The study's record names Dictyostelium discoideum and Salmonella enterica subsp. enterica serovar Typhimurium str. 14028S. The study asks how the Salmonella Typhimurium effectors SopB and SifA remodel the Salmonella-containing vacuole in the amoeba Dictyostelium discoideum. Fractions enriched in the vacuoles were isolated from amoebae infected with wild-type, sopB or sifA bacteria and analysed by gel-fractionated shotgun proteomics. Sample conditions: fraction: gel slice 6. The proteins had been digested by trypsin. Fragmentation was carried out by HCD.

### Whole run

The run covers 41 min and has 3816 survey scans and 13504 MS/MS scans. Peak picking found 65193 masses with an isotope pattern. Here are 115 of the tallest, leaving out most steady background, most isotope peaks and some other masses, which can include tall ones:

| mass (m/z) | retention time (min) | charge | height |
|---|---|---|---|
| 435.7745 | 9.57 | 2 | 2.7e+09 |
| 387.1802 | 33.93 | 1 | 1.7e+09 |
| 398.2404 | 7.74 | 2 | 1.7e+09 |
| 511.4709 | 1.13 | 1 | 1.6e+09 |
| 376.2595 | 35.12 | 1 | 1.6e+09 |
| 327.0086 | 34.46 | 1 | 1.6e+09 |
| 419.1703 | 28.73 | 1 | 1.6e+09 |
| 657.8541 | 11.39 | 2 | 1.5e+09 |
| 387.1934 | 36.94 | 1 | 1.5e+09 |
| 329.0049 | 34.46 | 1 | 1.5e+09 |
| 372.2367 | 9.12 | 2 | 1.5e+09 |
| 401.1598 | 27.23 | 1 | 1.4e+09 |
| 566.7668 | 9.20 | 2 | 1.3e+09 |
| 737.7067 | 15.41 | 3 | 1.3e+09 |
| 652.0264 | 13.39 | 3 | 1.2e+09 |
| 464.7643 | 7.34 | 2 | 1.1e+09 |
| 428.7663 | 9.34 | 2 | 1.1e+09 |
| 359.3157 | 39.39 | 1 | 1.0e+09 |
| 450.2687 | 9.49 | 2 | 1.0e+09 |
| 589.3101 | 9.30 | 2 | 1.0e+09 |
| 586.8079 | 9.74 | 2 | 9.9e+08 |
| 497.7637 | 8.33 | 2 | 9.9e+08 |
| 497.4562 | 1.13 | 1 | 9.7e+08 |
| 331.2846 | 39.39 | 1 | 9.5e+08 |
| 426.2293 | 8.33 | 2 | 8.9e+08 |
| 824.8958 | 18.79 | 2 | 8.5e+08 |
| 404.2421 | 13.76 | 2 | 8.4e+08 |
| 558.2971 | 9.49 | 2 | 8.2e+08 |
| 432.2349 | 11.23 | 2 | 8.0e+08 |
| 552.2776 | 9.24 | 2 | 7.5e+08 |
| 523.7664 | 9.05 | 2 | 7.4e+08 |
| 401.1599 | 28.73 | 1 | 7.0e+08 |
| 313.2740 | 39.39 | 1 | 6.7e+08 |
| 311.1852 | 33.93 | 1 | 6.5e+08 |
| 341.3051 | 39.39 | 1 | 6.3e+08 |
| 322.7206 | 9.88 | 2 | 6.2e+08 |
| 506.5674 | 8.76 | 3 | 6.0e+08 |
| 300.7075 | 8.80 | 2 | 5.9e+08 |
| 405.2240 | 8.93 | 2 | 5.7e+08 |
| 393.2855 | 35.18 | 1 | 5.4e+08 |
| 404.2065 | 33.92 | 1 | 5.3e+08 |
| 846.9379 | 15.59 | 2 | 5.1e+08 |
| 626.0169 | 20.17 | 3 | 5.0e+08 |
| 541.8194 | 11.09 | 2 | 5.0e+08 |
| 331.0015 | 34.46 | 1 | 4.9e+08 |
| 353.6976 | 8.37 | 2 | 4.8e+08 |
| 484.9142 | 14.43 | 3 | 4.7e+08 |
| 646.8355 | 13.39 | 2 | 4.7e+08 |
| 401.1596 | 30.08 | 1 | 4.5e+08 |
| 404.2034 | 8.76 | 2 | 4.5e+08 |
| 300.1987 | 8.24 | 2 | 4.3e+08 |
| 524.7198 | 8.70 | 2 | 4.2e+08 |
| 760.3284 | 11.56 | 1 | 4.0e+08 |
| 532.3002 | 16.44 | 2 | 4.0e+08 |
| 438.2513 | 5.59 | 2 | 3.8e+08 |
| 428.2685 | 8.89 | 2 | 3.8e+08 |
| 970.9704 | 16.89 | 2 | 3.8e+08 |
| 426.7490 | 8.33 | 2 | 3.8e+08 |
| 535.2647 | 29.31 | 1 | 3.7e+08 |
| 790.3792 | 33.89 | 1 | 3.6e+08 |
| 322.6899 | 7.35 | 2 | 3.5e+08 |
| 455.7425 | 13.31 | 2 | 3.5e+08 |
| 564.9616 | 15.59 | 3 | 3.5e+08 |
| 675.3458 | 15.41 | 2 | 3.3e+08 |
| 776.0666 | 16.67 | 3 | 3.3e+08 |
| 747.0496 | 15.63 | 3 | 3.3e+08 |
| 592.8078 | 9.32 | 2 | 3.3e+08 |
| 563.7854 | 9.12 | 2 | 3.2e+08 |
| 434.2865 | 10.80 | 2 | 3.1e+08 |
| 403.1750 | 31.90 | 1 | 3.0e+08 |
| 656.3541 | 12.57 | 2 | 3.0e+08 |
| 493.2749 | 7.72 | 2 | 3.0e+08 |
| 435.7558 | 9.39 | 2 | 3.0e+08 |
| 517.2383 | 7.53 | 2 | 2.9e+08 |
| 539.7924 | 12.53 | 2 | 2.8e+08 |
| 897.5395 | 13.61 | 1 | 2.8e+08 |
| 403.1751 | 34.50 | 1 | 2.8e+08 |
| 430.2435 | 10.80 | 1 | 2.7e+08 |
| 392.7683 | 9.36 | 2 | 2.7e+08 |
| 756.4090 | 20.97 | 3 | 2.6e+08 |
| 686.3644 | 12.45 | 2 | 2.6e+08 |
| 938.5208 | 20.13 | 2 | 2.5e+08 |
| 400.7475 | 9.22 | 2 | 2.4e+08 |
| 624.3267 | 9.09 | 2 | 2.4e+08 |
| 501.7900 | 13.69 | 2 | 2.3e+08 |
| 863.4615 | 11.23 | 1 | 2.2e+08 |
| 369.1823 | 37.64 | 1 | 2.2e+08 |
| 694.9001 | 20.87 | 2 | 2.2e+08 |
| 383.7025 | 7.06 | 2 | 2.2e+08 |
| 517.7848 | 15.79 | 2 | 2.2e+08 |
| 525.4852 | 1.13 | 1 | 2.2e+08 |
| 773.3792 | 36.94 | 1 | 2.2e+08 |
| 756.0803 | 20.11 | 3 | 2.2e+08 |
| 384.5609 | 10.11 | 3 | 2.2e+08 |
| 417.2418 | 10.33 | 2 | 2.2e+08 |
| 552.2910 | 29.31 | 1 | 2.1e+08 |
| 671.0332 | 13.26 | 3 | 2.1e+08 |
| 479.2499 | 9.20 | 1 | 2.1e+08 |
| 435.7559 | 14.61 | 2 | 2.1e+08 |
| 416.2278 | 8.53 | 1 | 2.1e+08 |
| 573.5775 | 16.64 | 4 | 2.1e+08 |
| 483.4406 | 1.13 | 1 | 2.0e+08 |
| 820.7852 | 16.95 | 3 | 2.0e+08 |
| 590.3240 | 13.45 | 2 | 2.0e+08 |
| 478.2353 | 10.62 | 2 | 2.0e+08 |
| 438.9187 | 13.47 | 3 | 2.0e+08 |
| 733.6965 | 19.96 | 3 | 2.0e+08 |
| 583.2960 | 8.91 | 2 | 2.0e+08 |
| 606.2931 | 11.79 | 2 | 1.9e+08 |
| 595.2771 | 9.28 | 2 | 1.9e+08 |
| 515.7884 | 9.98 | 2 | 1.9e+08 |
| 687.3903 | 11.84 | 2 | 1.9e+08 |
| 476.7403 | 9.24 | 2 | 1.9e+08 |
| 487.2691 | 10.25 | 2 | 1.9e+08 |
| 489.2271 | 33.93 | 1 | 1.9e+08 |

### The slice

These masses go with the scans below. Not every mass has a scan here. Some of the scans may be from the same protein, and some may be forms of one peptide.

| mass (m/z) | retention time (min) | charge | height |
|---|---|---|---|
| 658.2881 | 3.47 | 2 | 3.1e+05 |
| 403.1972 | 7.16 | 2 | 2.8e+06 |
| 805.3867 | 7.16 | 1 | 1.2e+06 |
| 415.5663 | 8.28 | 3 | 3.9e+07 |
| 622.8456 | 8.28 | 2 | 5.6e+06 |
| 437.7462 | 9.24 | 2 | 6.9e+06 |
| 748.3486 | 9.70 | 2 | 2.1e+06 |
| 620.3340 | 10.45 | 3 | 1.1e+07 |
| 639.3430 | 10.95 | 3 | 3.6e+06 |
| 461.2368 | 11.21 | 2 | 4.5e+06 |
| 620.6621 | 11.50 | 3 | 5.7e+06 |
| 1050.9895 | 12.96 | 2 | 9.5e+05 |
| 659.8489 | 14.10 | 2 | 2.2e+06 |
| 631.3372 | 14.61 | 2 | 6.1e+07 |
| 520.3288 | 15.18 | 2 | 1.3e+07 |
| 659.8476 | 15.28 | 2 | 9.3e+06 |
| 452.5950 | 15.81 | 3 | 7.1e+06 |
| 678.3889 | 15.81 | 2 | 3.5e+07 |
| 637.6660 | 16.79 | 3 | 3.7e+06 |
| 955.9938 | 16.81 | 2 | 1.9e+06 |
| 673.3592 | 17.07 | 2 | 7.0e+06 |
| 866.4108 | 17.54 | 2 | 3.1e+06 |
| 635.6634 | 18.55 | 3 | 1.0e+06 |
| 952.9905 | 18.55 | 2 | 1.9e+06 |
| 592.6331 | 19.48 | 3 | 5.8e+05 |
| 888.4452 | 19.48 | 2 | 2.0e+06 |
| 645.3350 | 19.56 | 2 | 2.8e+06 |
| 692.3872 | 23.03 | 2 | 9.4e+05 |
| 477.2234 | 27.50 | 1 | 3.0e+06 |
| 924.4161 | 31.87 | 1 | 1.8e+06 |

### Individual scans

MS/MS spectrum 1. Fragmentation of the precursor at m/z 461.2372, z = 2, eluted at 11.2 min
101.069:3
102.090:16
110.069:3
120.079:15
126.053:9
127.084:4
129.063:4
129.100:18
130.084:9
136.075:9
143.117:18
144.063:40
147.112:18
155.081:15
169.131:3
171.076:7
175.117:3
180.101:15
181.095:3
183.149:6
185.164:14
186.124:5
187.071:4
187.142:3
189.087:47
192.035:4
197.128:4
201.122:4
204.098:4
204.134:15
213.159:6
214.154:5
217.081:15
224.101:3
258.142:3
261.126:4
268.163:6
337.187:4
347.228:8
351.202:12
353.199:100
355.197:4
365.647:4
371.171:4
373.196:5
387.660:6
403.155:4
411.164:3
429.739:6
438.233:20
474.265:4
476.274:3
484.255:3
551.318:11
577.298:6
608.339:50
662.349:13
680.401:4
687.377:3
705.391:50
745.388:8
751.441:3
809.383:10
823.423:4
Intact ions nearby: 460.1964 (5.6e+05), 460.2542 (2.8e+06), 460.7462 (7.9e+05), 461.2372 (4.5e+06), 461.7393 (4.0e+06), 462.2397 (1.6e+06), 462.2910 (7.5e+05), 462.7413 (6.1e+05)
Peak annotations:
mz,ion
147.112,y1 +K
204.134,y2 +G
351.202,y3 +F
438.233,y4 +S
551.318,y5 +L
608.339,y6 +G
705.391,y7 +P
353.199,y7++
217.081,b2 +DT
129.100,y1-H2O
130.084,y1-NH3
186.124,y2-H2O
687.377,y7-H2O
189.087,a2
155.081,int. PG
201.122,int. LS
258.142,int. GLS
268.163,int. PGL
355.197,int. PGLS
120.079,imm F
Match: DTPGLSFGK (0.99)
Protein: Isobutyryl-CoA dehydrogenase, mitochondrial (acad8, Q54IM8)

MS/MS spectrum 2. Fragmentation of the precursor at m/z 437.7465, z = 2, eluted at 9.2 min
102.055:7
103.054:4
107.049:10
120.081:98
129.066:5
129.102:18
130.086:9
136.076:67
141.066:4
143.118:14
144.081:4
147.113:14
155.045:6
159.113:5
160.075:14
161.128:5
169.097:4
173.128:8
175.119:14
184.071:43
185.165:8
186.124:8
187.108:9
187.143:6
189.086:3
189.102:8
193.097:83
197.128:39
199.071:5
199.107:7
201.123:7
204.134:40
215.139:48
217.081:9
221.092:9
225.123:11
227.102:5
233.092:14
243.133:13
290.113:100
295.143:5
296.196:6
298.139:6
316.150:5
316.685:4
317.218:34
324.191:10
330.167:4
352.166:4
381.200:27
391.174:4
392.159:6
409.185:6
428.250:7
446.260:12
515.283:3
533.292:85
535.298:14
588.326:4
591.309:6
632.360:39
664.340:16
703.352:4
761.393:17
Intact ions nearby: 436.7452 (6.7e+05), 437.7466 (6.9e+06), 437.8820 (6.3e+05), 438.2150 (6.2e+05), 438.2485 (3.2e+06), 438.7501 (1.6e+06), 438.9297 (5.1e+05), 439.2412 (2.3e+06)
Peak annotations:
mz,ion
147.113,y1 +K
204.134,y2 +G
317.218,y3 +L
446.260,y4 +E
533.292,y5 +S
632.360,y6 +V
316.685,y6++
243.133,b2 +EL
129.102,y1-H2O
130.086,y1-NH3
186.124,y2-H2O
187.108,y2-NH3
428.250,y4-H2O
515.283,y5-H2O
225.123,b2-H2O
324.191,b3-H2O
102.055,a1
215.139,a2
298.139,int. VSE-H2O
316.150,int. VSE
330.167,int. SEL
Match: ELVSELGK (0.99)
Protein: Glucose-6-phosphate 1-dehydrogenase (g6pd-1, Q557D2)

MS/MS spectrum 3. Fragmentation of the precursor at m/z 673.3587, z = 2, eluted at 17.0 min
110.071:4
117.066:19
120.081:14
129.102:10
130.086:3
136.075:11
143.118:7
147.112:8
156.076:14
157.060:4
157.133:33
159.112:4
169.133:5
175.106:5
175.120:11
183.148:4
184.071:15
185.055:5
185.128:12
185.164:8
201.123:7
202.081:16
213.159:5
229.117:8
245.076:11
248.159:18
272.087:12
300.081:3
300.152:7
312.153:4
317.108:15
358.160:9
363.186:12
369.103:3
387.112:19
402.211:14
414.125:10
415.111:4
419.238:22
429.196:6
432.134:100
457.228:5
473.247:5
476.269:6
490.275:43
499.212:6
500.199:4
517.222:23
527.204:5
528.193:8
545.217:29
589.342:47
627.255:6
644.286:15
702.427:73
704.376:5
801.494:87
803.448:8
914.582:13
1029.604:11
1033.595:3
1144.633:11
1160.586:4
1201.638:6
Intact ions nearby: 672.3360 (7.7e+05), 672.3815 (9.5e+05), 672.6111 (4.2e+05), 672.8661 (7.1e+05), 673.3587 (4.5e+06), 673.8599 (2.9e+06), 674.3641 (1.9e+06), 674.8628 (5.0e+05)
Peak annotations:
mz,ion
175.120,y1 +R
419.238,y3 +PF
490.275,y4 +A
589.342,y5 +V
702.427,y6 +I
801.494,y7 +V
914.582,y8 +I
1029.604,y9 +D
1144.633,y10 +D
202.081,b2 +[Carbamidomethyl]-SG
317.108,b3 +D
432.134,b4 +D
545.217,b5 +I
644.286,b6 +V
402.211,y3-NH3
473.247,y4-NH3
184.071,b2-H2O
414.125,b4-H2O
527.204,b5-H2O
117.066,a1
517.222,a5
185.164,int. IV-CO
201.123,int. DI-CO
213.159,int. IV
229.117,int. DI
120.081,imm F
Match: [Carbamidomethyl]-SGDDIVIVAPFR (0.65)
Protein: acetyl-CoA C-acyltransferase (DDB_G0274339, Q86IY4), if the peptide is right

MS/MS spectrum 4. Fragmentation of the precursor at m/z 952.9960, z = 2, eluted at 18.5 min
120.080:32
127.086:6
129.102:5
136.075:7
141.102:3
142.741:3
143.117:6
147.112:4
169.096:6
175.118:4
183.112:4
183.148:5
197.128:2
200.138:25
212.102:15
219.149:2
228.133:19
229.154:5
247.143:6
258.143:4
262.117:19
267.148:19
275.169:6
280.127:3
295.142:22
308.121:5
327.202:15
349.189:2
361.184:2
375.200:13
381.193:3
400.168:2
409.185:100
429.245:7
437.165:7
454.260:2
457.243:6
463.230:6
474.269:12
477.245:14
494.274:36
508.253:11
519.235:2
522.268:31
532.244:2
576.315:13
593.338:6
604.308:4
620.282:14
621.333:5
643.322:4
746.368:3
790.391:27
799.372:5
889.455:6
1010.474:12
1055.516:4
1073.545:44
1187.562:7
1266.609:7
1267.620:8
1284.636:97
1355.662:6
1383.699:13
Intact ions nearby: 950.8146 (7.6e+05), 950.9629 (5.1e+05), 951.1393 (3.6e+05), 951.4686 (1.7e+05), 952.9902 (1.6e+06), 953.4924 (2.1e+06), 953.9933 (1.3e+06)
Peak annotations:
mz,ion
147.112,y1 +K
275.169,y2 +Q
519.235,y4 +ED
620.282,y5 +T
790.391,y7 +GL
889.455,y8 +V
1073.545,y10 +PS
1284.636,y12 +PN
1383.699,y13 +V
295.142,b2 +FF
409.185,b3 +N
522.268,b4 +I
621.333,b5 +V
129.102,y1-H2O
258.143,y2-NH3
1266.609,y12-H2O
1267.620,y12-NH3
604.308,b5-NH3
267.148,a2
381.193,a3
494.274,a4
593.338,a5
197.128,int. VP
200.138,int. NI-CO
212.102,int. PN
228.133,int. NI
262.117,int. FN
327.202,int. NIV
375.200,int. FNI
454.260,int. PSVGL
474.269,int. FNIV
120.080,imm F
Match: FFNIVPNPSVGLTEDQK (0.90)
Protein: Isobutyryl-CoA dehydrogenase, mitochondrial (acad8, Q54IM8)

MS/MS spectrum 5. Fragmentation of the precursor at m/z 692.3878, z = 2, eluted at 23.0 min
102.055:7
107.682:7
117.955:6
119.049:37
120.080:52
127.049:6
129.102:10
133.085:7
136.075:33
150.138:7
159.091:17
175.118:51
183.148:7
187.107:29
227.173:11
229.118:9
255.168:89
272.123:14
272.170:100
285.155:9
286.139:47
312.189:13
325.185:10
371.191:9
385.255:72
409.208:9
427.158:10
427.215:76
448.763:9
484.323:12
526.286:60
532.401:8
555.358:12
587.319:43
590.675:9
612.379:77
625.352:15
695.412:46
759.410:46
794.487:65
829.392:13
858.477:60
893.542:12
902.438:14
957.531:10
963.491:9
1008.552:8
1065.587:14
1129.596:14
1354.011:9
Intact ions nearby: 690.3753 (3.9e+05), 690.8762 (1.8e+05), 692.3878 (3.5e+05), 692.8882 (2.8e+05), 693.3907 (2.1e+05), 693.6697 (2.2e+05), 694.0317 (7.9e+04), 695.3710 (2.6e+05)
Peak annotations:
mz,ion
175.118,y1 +R
272.170,y2 +P
385.255,y3 +L
484.323,y4 +V
555.358,y5 +A
612.379,y6 +G
759.410,y7 +M[Oxidation]
858.477,y8 +V
1129.596,y11 +GDV
255.168,b2 +[Formyl]-LI
312.189,b3 +G
427.215,b4 +D
526.286,b5 +V
625.352,b6 +V
695.412,y7-CH4SO
794.487,y8-CH4SO
409.208,b4-H2O
227.173,a2
272.123,int. GDV
286.139,int. IGD
371.191,int. GDVV
Match: [Formyl]-LIGDVVM[Oxidation]GAVLPR (0.85)
Protein: acetyl-CoA C-acyltransferase (DDB_G0274339, Q86IY4)

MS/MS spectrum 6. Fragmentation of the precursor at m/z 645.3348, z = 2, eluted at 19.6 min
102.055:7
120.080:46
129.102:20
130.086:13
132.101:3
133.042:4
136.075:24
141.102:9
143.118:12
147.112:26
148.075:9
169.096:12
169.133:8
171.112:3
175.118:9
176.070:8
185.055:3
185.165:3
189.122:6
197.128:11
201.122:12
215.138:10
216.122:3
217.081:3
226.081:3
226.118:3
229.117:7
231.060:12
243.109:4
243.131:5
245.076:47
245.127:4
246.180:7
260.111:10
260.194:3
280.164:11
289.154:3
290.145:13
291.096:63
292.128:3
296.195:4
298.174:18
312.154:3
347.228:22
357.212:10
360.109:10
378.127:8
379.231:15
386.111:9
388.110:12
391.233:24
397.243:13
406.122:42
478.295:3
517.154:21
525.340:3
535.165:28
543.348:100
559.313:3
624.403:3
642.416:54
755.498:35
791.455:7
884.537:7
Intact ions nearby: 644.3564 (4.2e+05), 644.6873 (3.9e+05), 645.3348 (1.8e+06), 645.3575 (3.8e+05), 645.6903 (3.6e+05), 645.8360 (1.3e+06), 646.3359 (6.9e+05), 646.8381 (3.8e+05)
Peak annotations:
mz,ion
147.112,y1 +K
246.180,y2 +V
347.228,y3 +T
543.348,y5 +PV
642.416,y6 +V
755.498,y7 +I
884.537,y8 +E
176.070,b1 +[Formyl]-F
291.096,b2 +D
406.122,b3 +D
535.165,b4 +E
129.102,y1-H2O
130.086,y1-NH3
525.340,y5-H2O
624.403,y6-H2O
388.110,b3-H2O
517.154,b4-H2O
148.075,a1
378.127,a3
169.133,int. VP-CO
197.128,int. VP
201.122,int. VT
215.138,int. EI-CO
217.081,int. DE-CO
231.060,int. DD
243.131,int. EI
245.076,int. DE
280.164,int. PVT-H2O
296.195,int. VPV
298.174,int. PVT
397.243,int. VPVT
102.055,imm E
120.080,imm F
Match: [Formyl]-FDDEIVPVTVK (0.90)
Protein: acetyl-CoA C-acyltransferase (DDB_G0274339, Q86IY4)

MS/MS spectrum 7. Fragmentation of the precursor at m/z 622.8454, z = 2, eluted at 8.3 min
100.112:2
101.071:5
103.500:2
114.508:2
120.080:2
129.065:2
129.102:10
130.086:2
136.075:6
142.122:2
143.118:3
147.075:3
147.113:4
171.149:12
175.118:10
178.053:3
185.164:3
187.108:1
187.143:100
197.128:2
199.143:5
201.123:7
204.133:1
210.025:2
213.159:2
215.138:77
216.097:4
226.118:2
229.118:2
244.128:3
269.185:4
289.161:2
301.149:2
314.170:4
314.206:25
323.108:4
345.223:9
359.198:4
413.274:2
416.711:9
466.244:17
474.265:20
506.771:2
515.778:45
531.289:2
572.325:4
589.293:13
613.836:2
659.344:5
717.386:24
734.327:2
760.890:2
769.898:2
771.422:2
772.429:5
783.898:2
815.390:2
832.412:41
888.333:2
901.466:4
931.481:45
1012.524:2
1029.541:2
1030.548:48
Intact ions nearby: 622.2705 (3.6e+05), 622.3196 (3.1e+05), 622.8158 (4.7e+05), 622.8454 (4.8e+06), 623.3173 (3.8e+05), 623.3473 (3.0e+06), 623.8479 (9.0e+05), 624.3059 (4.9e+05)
Peak annotations:
mz,ion
175.118,y1 +R
345.223,y3 +GI
474.265,y4 +E
589.293,y5 +D
717.386,y6 +K
359.198,y6++
832.412,y7 +D
416.711,y7++
931.481,y8 +V
466.244,y8++
1030.548,y9 +V
515.778,y9++
572.325,y10++ +I
215.138,b2 +TI
314.206,b3 +V
413.274,b4 +V
771.422,b7 +DKD
815.390,y7-NH3
506.771,y9-H2O++
197.128,b2-H2O
187.143,a2
613.836,precursor-H2O++
171.149,int. VV-CO
185.164,int. IV-CO
199.143,int. VV
213.159,int. IV
244.128,int. DK
314.170,int. VVD
Match: TIVVDKDEGIR (0.99)
Protein: acetyl-CoA C-acyltransferase (DDB_G0274339, Q86IY4)

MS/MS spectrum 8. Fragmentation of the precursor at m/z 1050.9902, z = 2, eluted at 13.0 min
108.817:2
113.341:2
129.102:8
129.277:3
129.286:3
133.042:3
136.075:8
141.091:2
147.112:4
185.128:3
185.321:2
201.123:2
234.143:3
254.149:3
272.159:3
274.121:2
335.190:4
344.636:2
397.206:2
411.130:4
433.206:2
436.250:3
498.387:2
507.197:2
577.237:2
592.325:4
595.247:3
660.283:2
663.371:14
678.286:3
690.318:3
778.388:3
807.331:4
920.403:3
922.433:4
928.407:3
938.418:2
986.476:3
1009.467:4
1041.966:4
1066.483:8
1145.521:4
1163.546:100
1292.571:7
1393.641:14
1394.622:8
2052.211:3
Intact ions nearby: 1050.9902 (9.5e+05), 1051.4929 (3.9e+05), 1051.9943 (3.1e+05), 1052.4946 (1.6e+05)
Peak annotations:
mz,ion
147.112,y1 +K
335.190,y3 +ST
592.325,y6 +GSL
663.371,y7 +A
778.388,y8 +D
922.433,y10 +GS
1009.467,y11 +S
1066.483,y12 +G
1163.546,y13 +P
1292.571,y14 +E
1393.641,y15 +T
185.128,b2 +IA
272.159,b3 +S
595.247,b5 +YC[Carbamidomethyl]
938.418,b8 +LTE
129.102,y1-H2O
1145.521,y13-H2O
254.149,b3-H2O
577.237,b5-H2O
690.318,b6-H2O
920.403,b8-H2O
1041.966,precursor-H2O++
201.123,int. SL
274.121,int. C[Carbamidomethyl]L
411.130,int. SYC[Carbamidomethyl]
133.042,imm C(cam)
136.075,imm Y
Match: IASYC[Carbamidomethyl]LTEPGSGSDAGSLSTK (0.99)
Protein: Isobutyryl-CoA dehydrogenase, mitochondrial (acad8, Q54IM8)

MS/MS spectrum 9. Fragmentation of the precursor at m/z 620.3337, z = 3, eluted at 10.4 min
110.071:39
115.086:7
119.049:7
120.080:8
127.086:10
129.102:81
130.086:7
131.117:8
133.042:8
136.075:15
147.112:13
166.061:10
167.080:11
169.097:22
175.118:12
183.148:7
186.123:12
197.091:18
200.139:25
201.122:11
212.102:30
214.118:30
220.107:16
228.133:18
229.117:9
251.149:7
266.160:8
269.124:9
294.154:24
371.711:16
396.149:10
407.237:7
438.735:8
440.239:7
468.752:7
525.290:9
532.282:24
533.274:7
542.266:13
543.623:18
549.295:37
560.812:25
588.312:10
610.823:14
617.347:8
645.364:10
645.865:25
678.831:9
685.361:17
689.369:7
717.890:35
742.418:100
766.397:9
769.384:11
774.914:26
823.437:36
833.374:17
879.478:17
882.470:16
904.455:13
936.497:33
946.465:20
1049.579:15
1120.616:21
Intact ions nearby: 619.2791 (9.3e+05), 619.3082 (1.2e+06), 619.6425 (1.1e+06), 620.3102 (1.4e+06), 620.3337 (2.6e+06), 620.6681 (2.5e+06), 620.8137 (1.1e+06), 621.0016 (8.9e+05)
Peak annotations:
mz,ion
175.118,y1 +R
532.282,y6
645.364,y7 +L
742.418,y8 +P
371.711,y8++
879.478,y9 +H
440.239,y9++
936.497,y10 +G
468.752,y10++
1049.579,y11 +L
525.290,y11++
1120.616,y12 +A
560.812,y12++
617.347,y13++ +I
645.865,y14++ +G
717.890,y16++ +GS
774.914,y17++ +N
823.437,y18++ +P
549.295,y18+++
214.118,b2 +VN
766.397,y17-NH3++
197.091,b2-NH3
186.123,a2
212.102,int. NP
269.124,int. PNG
110.071,imm H
Match: VNPNGSGIALGHPLGATGAR (0.99)
Protein: acetyl-CoA C-acyltransferase (DDB_G0274339, Q86IY4)

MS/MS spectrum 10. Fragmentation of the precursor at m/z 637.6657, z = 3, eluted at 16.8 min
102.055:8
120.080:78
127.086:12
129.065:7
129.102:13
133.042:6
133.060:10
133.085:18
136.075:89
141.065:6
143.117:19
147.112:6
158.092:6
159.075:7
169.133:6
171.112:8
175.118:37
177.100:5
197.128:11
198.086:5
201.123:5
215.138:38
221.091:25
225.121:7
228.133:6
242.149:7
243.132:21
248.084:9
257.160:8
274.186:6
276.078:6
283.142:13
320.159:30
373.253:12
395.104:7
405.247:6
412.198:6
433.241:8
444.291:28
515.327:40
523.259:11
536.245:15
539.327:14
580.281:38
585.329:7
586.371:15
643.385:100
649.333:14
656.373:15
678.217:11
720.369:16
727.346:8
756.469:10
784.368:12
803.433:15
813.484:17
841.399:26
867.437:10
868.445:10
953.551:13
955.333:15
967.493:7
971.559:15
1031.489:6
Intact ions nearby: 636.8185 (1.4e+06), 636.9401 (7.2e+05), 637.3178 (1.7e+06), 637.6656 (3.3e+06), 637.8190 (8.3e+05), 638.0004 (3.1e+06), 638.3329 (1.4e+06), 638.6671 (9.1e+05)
Peak annotations:
mz,ion
175.118,y1 +R
274.186,y2 +V
373.253,y3 +V
444.291,y4 +A
515.327,y5 +A
643.385,y7 +GA
756.469,y8 +L
813.484,y9 +G
971.559,y11 +GT
221.091,b2 +YG
320.159,b3 +V
433.241,b4 +I
158.092,y1-NH3
257.160,y2-NH3
953.551,y11-H2O
405.247,a4
129.065,int. GA
141.065,int. GT-H2O
143.117,int. IG-CO
159.075,int. GT
171.112,int. IG
201.123,int. IS
228.133,int. GLG
242.149,int. LGA
395.104,int. SM[Oxidation]C[Carbamidomethyl]
133.042,imm C(cam)
136.075,imm Y
Match: YGVISM[Oxidation]C[Carbamidomethyl]IGTGLGAAAVVR (0.99)
Protein: acetyl-CoA C-acyltransferase (DDB_G0274339, Q86IY4)

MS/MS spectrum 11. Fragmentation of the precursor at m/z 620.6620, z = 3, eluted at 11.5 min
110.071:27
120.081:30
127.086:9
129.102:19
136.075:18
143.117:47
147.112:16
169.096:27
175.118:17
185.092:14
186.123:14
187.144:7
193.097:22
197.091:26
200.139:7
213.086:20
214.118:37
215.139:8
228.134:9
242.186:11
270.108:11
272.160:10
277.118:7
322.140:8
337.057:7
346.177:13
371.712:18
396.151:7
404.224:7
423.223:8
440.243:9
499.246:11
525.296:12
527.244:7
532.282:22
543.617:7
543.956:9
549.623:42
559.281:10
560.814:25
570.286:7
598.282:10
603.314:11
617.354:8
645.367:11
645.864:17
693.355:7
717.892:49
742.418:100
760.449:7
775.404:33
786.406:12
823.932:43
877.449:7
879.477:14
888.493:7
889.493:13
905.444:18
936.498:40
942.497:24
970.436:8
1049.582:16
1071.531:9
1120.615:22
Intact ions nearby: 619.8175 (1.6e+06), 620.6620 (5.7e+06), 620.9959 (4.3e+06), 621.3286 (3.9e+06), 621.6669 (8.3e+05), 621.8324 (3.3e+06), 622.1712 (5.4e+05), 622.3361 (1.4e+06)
Compared with scan 9, this peptide measures about 0.98 Da heavier. Shared peaks include scan 9's y10, y11, y11++, y12, y12++, y13++, y14++ and y16++. Shifted by that mass, divided by the ion's charge: scan 9's y17++ to 775.404, y18++ to 823.932, y18+++ to 549.623.
Peak annotations:
mz,ion
175.118,y1 +R
404.224,y4 +TGA
532.282,y6 +GA
645.367,y7 +L
742.418,y8 +P
371.712,y8++
879.477,y9 +H
440.243,y9++
936.498,y10 +G
1049.582,y11 +L
525.296,y11++
1120.615,y12 +A
560.814,y12++
617.354,y13++ +I
645.864,y14++ +G
717.892,y16++ +GS
775.404,y17++ +N[Deamidated]
823.932,y18++ +P
549.623,y18+++
214.118,b2 +VN
693.355,b15++
197.091,b2-NH3
186.123,a2
185.092,int. PN[Deamidated]-CO
213.086,int. PN[Deamidated]
270.108,int. PN[Deamidated]G
527.244,int. PN[Deamidated]GSGI
110.071,imm H
Match: VNPN[Deamidated]GSGIALGHPLGATGAR (0.99)
Protein: acetyl-CoA C-acyltransferase (DDB_G0274339, Q86IY4)

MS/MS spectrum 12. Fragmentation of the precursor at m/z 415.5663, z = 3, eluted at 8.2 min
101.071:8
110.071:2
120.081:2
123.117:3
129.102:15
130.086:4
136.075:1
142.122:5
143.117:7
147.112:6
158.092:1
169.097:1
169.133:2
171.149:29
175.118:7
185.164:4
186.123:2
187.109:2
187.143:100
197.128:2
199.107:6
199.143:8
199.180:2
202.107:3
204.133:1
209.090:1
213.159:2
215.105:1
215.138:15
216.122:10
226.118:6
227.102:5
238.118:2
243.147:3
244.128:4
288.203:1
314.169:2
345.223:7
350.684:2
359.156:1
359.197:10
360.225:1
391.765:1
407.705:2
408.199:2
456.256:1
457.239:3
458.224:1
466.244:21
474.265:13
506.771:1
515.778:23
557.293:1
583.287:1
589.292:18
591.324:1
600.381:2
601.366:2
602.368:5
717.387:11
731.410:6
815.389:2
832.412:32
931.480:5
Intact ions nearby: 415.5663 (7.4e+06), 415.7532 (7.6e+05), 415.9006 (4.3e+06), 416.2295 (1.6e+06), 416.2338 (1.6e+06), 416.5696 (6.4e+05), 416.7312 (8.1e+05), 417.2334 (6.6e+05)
Same neutral mass as scan 7, in a different charge state and at about the same time. The peaks in common include that scan's y4, y5, y6, y6++, y7, y8, y8++ and y9++.
Peak annotations:
mz,ion
175.118,y1 +R
288.203,y2 +I
345.223,y3 +G
474.265,y4 +E
589.292,y5 +D
717.387,y6 +K
359.197,y6++
832.412,y7 +D
931.480,y8 +V
466.244,y8++
515.778,y9++ +V
215.138,b2 +TI
158.092,y1-NH3
456.256,y4-H2O
457.239,y4-NH3
350.684,y6-NH3++
815.389,y7-NH3
407.705,y7-H2O++
408.199,y7-NH3++
506.771,y9-H2O++
197.128,b2-H2O
187.143,a2
171.149,int. VV-CO
185.164,int. IV-CO
199.143,int. VV
213.159,int. IV
244.128,int. DK
314.169,int. VVD
359.156,int. DKD
458.224,int. VDKD
Match: TIVVDKDEGIR (0.99)
Protein: acetyl-CoA C-acyltransferase (DDB_G0274339, Q86IY4)

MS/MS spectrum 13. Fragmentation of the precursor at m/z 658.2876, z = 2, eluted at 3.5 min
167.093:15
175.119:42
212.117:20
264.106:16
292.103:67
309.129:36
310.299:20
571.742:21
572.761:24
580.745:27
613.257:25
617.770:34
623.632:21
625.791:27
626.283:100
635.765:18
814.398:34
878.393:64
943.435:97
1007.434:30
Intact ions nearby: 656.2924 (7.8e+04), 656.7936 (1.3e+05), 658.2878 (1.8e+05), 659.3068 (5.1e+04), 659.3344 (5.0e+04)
Peak annotations: nothing assigned
Match: unidentified

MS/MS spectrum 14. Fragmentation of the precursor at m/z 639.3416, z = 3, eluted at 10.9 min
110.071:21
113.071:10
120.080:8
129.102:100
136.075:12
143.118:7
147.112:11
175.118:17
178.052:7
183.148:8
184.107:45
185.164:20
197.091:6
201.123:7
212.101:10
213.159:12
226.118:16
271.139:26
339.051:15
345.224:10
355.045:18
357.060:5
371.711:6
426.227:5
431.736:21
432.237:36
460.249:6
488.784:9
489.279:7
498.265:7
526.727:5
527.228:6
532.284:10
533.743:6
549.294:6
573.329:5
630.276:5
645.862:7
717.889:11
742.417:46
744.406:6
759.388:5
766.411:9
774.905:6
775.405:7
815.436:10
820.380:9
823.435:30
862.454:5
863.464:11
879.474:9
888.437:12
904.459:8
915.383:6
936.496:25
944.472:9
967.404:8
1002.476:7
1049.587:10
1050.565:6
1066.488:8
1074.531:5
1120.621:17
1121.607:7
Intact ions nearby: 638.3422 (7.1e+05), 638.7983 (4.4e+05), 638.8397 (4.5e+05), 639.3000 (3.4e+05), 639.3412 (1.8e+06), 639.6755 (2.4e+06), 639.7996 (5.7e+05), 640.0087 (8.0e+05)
Peak annotations: nothing assigned
Match: unassigned

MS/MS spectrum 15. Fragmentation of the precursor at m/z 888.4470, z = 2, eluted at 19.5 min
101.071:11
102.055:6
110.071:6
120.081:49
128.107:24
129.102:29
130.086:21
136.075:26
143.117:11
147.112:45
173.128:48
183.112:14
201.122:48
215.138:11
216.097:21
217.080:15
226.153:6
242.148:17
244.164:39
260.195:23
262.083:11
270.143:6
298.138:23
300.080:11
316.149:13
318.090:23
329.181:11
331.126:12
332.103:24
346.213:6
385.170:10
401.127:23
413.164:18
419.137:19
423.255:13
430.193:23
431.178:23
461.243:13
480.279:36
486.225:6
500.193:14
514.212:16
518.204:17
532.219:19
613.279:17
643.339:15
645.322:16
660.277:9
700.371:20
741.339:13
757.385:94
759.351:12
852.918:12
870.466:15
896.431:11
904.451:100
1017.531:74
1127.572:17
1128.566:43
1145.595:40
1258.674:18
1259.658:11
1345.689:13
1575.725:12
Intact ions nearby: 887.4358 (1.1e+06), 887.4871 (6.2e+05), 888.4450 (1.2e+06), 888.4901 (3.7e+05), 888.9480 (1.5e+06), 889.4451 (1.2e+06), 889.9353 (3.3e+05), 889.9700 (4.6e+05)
Peak annotations:
mz,ion
147.112,y1 +K
260.195,y2 +L
423.255,y3 +Y
480.279,y4 +G
643.339,y5 +Y
700.371,y6 +G
757.385,y7 +G
904.451,y8 +F
1017.531,y9 +L
1145.595,y10 +Q
1258.674,y11 +L
201.122,b2 +VT
316.149,b3 +D
431.178,b4 +D
518.204,b5 +S
759.351,b7 +LQ
129.102,y1-H2O
130.086,y1-NH3
1128.566,y10-NH3
183.112,b2-H2O
298.138,b3-H2O
413.164,b4-H2O
500.193,b5-H2O
613.279,b6-H2O
741.339,b7-H2O
173.128,a2
217.080,int. TD
242.148,int. LQ
300.080,int. DDS-H2O
318.090,int. DDS
329.181,int. SLQ
419.137,int. TDDS
101.071,imm Q
120.081,imm F
136.075,imm Y
Match: VTDDSLQLFGGYGYLK (0.99)
Protein: Isobutyryl-CoA dehydrogenase, mitochondrial (acad8, Q54IM8)

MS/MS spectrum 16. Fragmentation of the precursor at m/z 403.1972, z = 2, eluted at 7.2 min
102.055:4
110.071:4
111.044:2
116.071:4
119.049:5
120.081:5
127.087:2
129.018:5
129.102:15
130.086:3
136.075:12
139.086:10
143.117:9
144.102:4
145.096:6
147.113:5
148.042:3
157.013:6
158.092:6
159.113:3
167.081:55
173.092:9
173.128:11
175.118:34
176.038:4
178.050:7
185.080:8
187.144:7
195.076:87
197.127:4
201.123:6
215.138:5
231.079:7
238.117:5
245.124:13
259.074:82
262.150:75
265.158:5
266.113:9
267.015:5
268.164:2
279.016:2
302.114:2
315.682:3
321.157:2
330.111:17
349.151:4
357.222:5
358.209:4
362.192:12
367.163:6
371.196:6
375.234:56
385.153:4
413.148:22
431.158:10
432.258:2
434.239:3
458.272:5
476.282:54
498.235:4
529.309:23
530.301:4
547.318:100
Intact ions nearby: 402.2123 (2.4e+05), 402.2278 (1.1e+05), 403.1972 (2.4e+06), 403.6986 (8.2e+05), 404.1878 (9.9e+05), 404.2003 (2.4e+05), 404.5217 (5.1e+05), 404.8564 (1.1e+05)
Peak annotations:
mz,ion
175.118,y1 +R
262.150,y2 +S
375.234,y3 +I
476.282,y4 +T
547.318,y5 +A
259.074,b2 +[Gln->pyro-Glu]-QM[Oxidation]
330.111,b3 +A
431.158,b4 +T
158.092,y1-NH3
245.124,y2-NH3
357.222,y3-H2O
358.209,y3-NH3
458.272,y4-H2O
529.309,y5-H2O
265.158,y5-H2O++
195.076,b2-CH4SO
266.113,b3-CH4SO
367.163,b4-CH4SO
413.148,b4-H2O
231.079,a2
302.114,a3
371.196,precursor-CH4SO++
145.096,int. AT-CO
173.092,int. AT
173.128,int. IS-CO
187.144,int. TI-CO
197.127,int. TI-H2O
201.123,int. IS
215.138,int. TI
Match: [Gln->pyro-Glu]-QM[Oxidation]ATISR (0.99)
Protein: acetyl-CoA C-acyltransferase (DDB_G0274339, Q86IY4)

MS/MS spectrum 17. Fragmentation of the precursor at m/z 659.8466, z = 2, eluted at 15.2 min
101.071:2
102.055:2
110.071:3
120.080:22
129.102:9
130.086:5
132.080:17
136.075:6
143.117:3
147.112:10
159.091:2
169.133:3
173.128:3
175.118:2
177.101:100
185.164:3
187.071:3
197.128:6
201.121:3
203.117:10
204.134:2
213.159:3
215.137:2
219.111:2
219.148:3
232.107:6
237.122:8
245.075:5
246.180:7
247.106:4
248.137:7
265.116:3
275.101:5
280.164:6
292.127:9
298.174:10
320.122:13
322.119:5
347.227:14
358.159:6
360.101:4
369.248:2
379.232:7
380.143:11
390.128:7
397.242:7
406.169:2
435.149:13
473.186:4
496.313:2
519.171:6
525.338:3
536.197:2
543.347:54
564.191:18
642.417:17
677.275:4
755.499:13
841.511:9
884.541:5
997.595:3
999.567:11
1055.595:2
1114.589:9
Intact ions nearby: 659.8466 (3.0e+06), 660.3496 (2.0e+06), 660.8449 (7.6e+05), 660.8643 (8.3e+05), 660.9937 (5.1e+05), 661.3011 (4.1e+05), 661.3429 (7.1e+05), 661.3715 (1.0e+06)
Compared with scan 6, the neutral mass is about 29.02 Da heavier. Recurring here: that scan's y1, y2, y3, y5, y6, y7 and y8. Shifted by that mass: scan 6's b2 to 320.122, b3 to 435.149, b4 to 564.191.
Peak annotations:
mz,ion
147.112,y1 +K
246.180,y2 +V
347.227,y3 +T
543.347,y5 +PV
642.417,y6 +V
755.499,y7 +I
884.541,y8 +E
999.567,y9 +D
1114.589,y10 +D
320.122,b2 +[Carbamidomethyl]-FD
435.149,b3 +D
564.191,b4 +E
677.275,b5 +I
129.102,y1-H2O
130.086,y1-NH3
525.338,y5-H2O
369.248,y7-H2O++
177.101,a1
292.127,a2
536.197,a4
169.133,int. VP-CO
173.128,int. VT-CO
185.164,int. IV-CO
197.128,int. VP
201.121,int. VT
213.159,int. IV
245.075,int. DE
280.164,int. PVT-H2O
298.174,int. PVT
358.159,int. DEI
360.101,int. DDE
397.242,int. VPVT
473.186,int. DDEI
102.055,imm E
120.080,imm F
Match: [Carbamidomethyl]-FDDEIVPVTVK (0.90)
Protein: acetyl-CoA C-acyltransferase (DDB_G0274339, Q86IY4)

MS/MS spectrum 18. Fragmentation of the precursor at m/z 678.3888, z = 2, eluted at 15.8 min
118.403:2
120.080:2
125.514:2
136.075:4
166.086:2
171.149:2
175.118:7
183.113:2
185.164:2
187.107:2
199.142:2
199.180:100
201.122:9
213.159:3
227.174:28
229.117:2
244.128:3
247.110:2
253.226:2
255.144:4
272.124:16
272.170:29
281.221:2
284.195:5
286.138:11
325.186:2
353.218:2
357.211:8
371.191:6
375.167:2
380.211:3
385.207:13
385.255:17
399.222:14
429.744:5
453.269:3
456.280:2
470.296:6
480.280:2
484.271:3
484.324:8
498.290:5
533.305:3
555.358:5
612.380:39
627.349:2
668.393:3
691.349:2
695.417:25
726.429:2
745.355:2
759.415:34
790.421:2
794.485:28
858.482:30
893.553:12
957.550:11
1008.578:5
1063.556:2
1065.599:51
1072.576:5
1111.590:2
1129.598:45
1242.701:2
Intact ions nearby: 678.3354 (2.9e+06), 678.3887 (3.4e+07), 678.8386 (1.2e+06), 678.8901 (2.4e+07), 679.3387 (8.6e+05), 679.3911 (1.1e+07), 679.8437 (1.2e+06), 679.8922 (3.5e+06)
Compared with scan 5, the neutral mass is about 28.00 Da lighter. The peaks in common include scan 5's y2, y3, y4, y5, y6, y7, y8 and y11. Moved by the same mass: that scan's b2 to 227.174, b3 to 284.195, b4 to 399.222, b5 to 498.290.
Peak annotations:
mz,ion
175.118,y1 +R
272.170,y2 +P
385.255,y3 +L
484.324,y4 +V
555.358,y5 +A
612.380,y6 +G
759.415,y7 +M[Oxidation]
380.211,y7++
858.482,y8 +V
429.744,y8++
957.550,y9 +V
1072.576,y10 +D
1129.598,y11 +G
227.174,b2 +LI
284.195,b3 +G
399.222,b4 +D
498.290,b5 +V
255.144,y2-NH3
695.417,y7-CH4SO
794.485,y8-CH4SO
893.553,y9-CH4SO
1008.578,y10-CH4SO
1065.599,y11-CH4SO
1111.590,y11-H2O
480.280,b5-H2O
199.180,a2
470.296,a5
171.149,int. VV-CO
185.164,int. VL-CO
199.142,int. VV
213.159,int. VL
247.110,int. VM[Oxidation]
272.124,int. GDV
286.138,int. IGD
371.191,int. GDVV
375.167,int. VM[Oxidation]GA
385.207,int. IGDV
Match: LIGDVVM[Oxidation]GAVLPR (0.99)
Protein: acetyl-CoA C-acyltransferase (DDB_G0274339, Q86IY4)

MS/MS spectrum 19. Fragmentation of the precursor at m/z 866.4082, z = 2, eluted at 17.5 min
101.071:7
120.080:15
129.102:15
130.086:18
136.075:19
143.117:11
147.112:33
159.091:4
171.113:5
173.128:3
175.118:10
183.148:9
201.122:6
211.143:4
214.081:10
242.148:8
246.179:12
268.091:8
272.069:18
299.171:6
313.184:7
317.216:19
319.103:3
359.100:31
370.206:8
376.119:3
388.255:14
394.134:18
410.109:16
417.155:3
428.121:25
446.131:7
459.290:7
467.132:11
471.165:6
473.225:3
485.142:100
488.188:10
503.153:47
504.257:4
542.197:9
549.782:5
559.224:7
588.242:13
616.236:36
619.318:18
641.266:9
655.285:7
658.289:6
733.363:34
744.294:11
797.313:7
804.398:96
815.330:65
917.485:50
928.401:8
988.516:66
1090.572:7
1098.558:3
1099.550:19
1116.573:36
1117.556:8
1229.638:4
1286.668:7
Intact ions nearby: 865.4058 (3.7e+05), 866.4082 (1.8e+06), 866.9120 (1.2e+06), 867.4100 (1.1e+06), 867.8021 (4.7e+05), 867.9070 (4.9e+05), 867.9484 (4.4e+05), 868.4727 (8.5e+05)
Peak annotations:
mz,ion
147.112,y1 +K
246.179,y2 +V
317.216,y3 +A
388.255,y4 +A
459.290,y5 +A
619.318,y6 +C[Carbamidomethyl]
733.363,y7 +N
804.398,y8 +A
917.485,y9 +I
988.516,y10 +A
1116.573,y11 +Q
1286.668,y13 +GL
272.069,b2 +[Gln->pyro-Glu]-QC[Carbamidomethyl]
359.100,b3 +S
446.131,b4 +S
503.153,b5 +G
616.236,b6 +L
744.294,b7 +Q
815.330,b8 +A
129.102,y1-H2O
130.086,y1-NH3
1099.550,y11-NH3
428.121,b4-H2O
485.142,b5-H2O
797.313,b8-H2O
588.242,a6
143.117,int. GL-CO
171.113,int. GL
242.148,int. LQ
299.171,int. GLQ
313.184,int. LQA
370.206,int. GLQA
417.155,int. ANC[Carbamidomethyl]A
101.071,imm Q
Match: [Gln->pyro-Glu]-QC[Carbamidomethyl]SSGLQAIANC[Carbamidomethyl]AAAVK (0.99)
Protein: acetyl-CoA C-acyltransferase (DDB_G0274339, Q86IY4)

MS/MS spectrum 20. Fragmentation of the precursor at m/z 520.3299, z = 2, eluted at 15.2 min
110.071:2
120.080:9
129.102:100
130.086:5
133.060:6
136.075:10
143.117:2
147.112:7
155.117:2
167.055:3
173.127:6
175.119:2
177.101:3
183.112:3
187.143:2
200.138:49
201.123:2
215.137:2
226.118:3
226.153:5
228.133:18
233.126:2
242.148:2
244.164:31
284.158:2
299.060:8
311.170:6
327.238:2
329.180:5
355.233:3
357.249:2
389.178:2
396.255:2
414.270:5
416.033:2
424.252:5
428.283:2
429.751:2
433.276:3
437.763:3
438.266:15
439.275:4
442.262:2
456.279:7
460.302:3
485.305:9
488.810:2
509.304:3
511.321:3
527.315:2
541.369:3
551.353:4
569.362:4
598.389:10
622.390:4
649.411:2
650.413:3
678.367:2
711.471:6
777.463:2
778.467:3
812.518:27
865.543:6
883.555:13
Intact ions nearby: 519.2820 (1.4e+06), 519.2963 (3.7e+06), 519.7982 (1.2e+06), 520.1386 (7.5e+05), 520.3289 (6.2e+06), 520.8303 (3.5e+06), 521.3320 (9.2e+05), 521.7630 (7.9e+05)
Peak annotations:
mz,ion
147.112,y1 +K
244.164,y2 +P
357.249,y3 +L
414.270,y4 +G
485.305,y5 +A
598.389,y6 +L
711.471,y7 +L
812.518,y8 +T
883.555,y9 +A
228.133,b2 +[Carbamidomethyl]-VA
329.180,b3 +T
442.262,b4 +L
130.086,y1-NH3
226.153,y2-H2O
396.255,y4-H2O
865.543,y9-H2O
433.276,y9-H2O++
311.170,b3-H2O
424.252,b4-H2O
129.102,a1
200.138,a2
511.321,precursor-H2O++
187.143,int. TL-CO
215.137,int. TL
242.148,int. LAG
355.233,int. LLAG
Match: [Carbamidomethyl]-VATLLAGLPK (0.85)
Protein: acetyl-CoA C-acyltransferase (DDB_G0274339, Q86IY4)

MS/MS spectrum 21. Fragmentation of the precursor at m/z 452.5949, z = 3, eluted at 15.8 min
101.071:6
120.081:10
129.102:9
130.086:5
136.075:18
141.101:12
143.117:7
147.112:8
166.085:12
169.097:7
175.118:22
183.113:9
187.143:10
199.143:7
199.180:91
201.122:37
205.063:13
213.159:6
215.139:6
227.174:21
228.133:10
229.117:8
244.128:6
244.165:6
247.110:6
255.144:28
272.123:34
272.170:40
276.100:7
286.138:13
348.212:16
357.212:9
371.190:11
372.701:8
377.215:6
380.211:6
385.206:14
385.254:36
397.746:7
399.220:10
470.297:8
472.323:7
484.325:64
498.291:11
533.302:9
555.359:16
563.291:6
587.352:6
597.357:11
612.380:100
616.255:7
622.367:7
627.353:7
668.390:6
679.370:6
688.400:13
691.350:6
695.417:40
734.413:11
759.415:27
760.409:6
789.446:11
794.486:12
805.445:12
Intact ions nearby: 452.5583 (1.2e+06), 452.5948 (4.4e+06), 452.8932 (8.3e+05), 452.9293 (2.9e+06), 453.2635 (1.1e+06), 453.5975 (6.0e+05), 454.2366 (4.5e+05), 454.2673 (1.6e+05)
Same neutral mass as scan 18, at another charge and at about the same time. Recurring here: that scan's y1, y2, y3, y4, y5, y6, y7 and y7++.
Peak annotations:
mz,ion
175.118,y1 +R
272.170,y2 +P
385.254,y3 +L
484.325,y4 +V
555.359,y5 +A
612.380,y6 +G
759.415,y7 +M[Oxidation]
380.211,y7++
227.174,b2 +LI
399.220,b4 +GD
498.291,b5 +V
597.357,b6 +V
255.144,y2-NH3
695.417,y7-CH4SO
348.212,y7-CH4SO++
794.486,y8-CH4SO
199.180,a2
470.297,a5
199.143,int. VV
205.063,int. M[Oxidation]G
213.159,int. VL
228.133,int. GAV
247.110,int. VM[Oxidation]
272.123,int. GDV
276.100,int. M[Oxidation]GA
286.138,int. IGD
371.190,int. GDVV
385.206,int. IGDV
Match: LIGDVVM[Oxidation]GAVLPR (0.99)
Protein: acetyl-CoA C-acyltransferase (DDB_G0274339, Q86IY4)

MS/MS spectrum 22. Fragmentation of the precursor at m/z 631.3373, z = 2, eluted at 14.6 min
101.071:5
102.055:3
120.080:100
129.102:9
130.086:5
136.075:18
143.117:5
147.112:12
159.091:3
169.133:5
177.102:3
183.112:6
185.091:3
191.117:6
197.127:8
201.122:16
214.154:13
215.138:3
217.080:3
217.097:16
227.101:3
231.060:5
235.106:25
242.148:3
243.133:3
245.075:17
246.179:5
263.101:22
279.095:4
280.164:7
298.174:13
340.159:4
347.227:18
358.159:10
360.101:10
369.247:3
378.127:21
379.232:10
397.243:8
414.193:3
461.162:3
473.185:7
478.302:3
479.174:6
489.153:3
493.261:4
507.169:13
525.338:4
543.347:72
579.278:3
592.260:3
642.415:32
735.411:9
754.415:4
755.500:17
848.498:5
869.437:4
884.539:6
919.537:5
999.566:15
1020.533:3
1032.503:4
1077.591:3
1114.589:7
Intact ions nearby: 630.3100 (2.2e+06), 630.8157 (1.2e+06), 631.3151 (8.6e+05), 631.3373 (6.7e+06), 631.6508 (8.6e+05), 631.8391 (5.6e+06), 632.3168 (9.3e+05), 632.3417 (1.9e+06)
Compared with scan 17, the neutral mass is about 57.02 Da lighter. Shared peaks include scan 17's y2, y3, y5, y6, y7, y8, y9 and y10. Shifted by that mass: scan 17's b2 to 263.101, b3 to 378.127, b4 to 507.169.
Peak annotations:
mz,ion
147.112,y1 +K
246.179,y2 +V
347.227,y3 +T
543.347,y5 +PV
642.415,y6 +V
755.500,y7 +I
884.539,y8 +E
999.566,y9 +D
1114.589,y10 +D
263.101,b2 +FD
378.127,b3 +D
507.169,b4 +E
129.102,y1-H2O
130.086,y1-NH3
525.338,y5-H2O
369.247,y7-H2O++
489.153,b4-H2O
235.106,a2
479.174,a4
169.133,int. VP-CO
183.112,int. VT-H2O
197.127,int. VP
201.122,int. VT
215.138,int. EI-CO
217.080,int. DE-CO
231.060,int. DD
243.133,int. EI
245.075,int. DE
280.164,int. PVT-H2O
298.174,int. PVT
358.159,int. DEI
360.101,int. DDE
397.243,int. VPVT
473.185,int. DDEI
102.055,imm E
120.080,imm F
Match: FDDEIVPVTVK (0.99)
Protein: acetyl-CoA C-acyltransferase (DDB_G0274339, Q86IY4)

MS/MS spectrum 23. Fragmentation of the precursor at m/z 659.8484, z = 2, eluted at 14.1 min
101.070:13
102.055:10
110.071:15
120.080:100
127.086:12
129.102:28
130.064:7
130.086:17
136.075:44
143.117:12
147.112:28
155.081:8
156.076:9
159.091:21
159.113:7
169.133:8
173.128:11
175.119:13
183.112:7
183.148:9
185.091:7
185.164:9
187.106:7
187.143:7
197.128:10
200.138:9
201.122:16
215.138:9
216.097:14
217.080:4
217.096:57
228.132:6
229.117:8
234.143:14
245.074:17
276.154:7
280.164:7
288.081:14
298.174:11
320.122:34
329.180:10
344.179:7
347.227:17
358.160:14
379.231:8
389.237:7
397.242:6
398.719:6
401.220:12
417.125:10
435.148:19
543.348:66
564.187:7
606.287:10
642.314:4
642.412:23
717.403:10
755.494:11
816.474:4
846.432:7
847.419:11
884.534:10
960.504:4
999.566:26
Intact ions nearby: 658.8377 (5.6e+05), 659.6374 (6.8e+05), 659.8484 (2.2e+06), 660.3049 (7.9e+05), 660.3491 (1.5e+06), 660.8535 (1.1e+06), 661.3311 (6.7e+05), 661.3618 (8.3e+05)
Peak annotations:
mz,ion
147.112,y1 +K
347.227,y3 +TV
543.348,y5 +PV
642.412,y6 +V
755.494,y7 +I
884.534,y8 +E
999.566,y9 +D
320.122,b2 +[Carbamidomethyl]-FD
435.148,b3 +D
564.187,b4 +E
129.102,y1-H2O
130.086,y1-NH3
280.164,int. PVT-H2O
298.174,int. PVT
358.160,int. DEI
397.242,int. VPVT
102.055,imm E
120.080,imm F
Match: [Carbamidomethyl]-FDDEIVPVTVK (0.50); else FD[Carbamidomethyl]DEIVPVTVK (0.25)
Protein: acetyl-CoA C-acyltransferase (DDB_G0274339, Q86IY4), if the peptide is right

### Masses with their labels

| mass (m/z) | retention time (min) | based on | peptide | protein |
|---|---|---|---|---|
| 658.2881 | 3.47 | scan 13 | unknown | - |
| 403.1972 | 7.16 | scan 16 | [Gln->pyro-Glu]-QM[Oxidation]ATISR | acetyl-CoA C-acyltransferase (Q86IY4) |
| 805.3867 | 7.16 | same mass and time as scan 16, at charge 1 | [Gln->pyro-Glu]-QM[Oxidation]ATISR | acetyl-CoA C-acyltransferase (Q86IY4) |
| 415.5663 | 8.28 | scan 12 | TIVVDKDEGIR | acetyl-CoA C-acyltransferase (Q86IY4) |
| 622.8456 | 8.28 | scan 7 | TIVVDKDEGIR | acetyl-CoA C-acyltransferase (Q86IY4) |
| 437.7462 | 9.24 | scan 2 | ELVSELGK | g6pd-1 |
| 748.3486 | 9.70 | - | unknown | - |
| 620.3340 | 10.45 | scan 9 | VNPNGSGIALGHPLGATGAR | acetyl-CoA C-acyltransferase (Q86IY4) |
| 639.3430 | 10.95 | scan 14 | unknown | - |
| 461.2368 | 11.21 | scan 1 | DTPGLSFGK | acad8 |
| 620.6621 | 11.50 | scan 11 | VNPN[Deamidated]GSGIALGHPLGATGAR | acetyl-CoA C-acyltransferase (Q86IY4) |
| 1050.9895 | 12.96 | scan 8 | IASYC[Carbamidomethyl]LTEPGSGSDAGSLSTK | acad8 |
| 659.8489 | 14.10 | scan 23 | [Carbamidomethyl]-FDDEIVPVTVK (only a guess) | acetyl-CoA C-acyltransferase (Q86IY4), if the peptide is right |
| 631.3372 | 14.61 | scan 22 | FDDEIVPVTVK | acetyl-CoA C-acyltransferase (Q86IY4) |
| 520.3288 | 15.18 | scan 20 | [Carbamidomethyl]-VATLLAGLPK | acetyl-CoA C-acyltransferase (Q86IY4) |
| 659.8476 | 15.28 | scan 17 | [Carbamidomethyl]-FDDEIVPVTVK | acetyl-CoA C-acyltransferase (Q86IY4) |
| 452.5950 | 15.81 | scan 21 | LIGDVVM[Oxidation]GAVLPR | acetyl-CoA C-acyltransferase (Q86IY4) |
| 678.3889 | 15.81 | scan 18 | LIGDVVM[Oxidation]GAVLPR | acetyl-CoA C-acyltransferase (Q86IY4) |
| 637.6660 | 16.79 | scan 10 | YGVISM[Oxidation]C[Carbamidomethyl]IGTGLGAAAVVR | acetyl-CoA C-acyltransferase (Q86IY4) |
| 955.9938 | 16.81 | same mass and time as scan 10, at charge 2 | YGVISM[Oxidation]C[Carbamidomethyl]IGTGLGAAAVVR | acetyl-CoA C-acyltransferase (Q86IY4) |
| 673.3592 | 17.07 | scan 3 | [Carbamidomethyl]-SGDDIVIVAPFR (uncertain) | acetyl-CoA C-acyltransferase (Q86IY4), if the peptide is right |
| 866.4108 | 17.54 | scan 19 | [Gln->pyro-Glu]-QC[Carbamidomethyl]SSGLQAIANC[Carbamidomethyl]AAAVK | acetyl-CoA C-acyltransferase (Q86IY4) |
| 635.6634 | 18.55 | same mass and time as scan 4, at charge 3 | FFNIVPNPSVGLTEDQK | acad8 |
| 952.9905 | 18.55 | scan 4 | FFNIVPNPSVGLTEDQK | acad8 |
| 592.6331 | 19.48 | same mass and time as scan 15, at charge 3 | VTDDSLQLFGGYGYLK | acad8 |
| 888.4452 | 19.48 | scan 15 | VTDDSLQLFGGYGYLK | acad8 |
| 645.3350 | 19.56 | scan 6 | [Formyl]-FDDEIVPVTVK | acetyl-CoA C-acyltransferase (Q86IY4) |
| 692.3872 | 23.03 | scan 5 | [Formyl]-LIGDVVM[Oxidation]GAVLPR | acetyl-CoA C-acyltransferase (Q86IY4) |
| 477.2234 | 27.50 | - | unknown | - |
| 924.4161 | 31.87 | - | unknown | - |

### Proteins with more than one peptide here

- Scans 1, 4, 8 and 15: 4 peptides of Isobutyryl-CoA dehydrogenase, mitochondrial (acad8, Q54IM8). These scans cover residues 28-44, 153-173, 222-230 and 364-379 of its 416 residues.
- Scans 5, 6, 7, 9, 10, 11, 12, 16, 17, 18, 19, 20, 21 and 22: 8 peptides of acetyl-CoA C-acyltransferase (DDB_G0274339, Q86IY4). These scans cover residues 79-91, 101-110, 120-136, 217-227, 233-243, 360-386 and 395-413 of its 416 residues. Scans 3 and 23 may belong here too.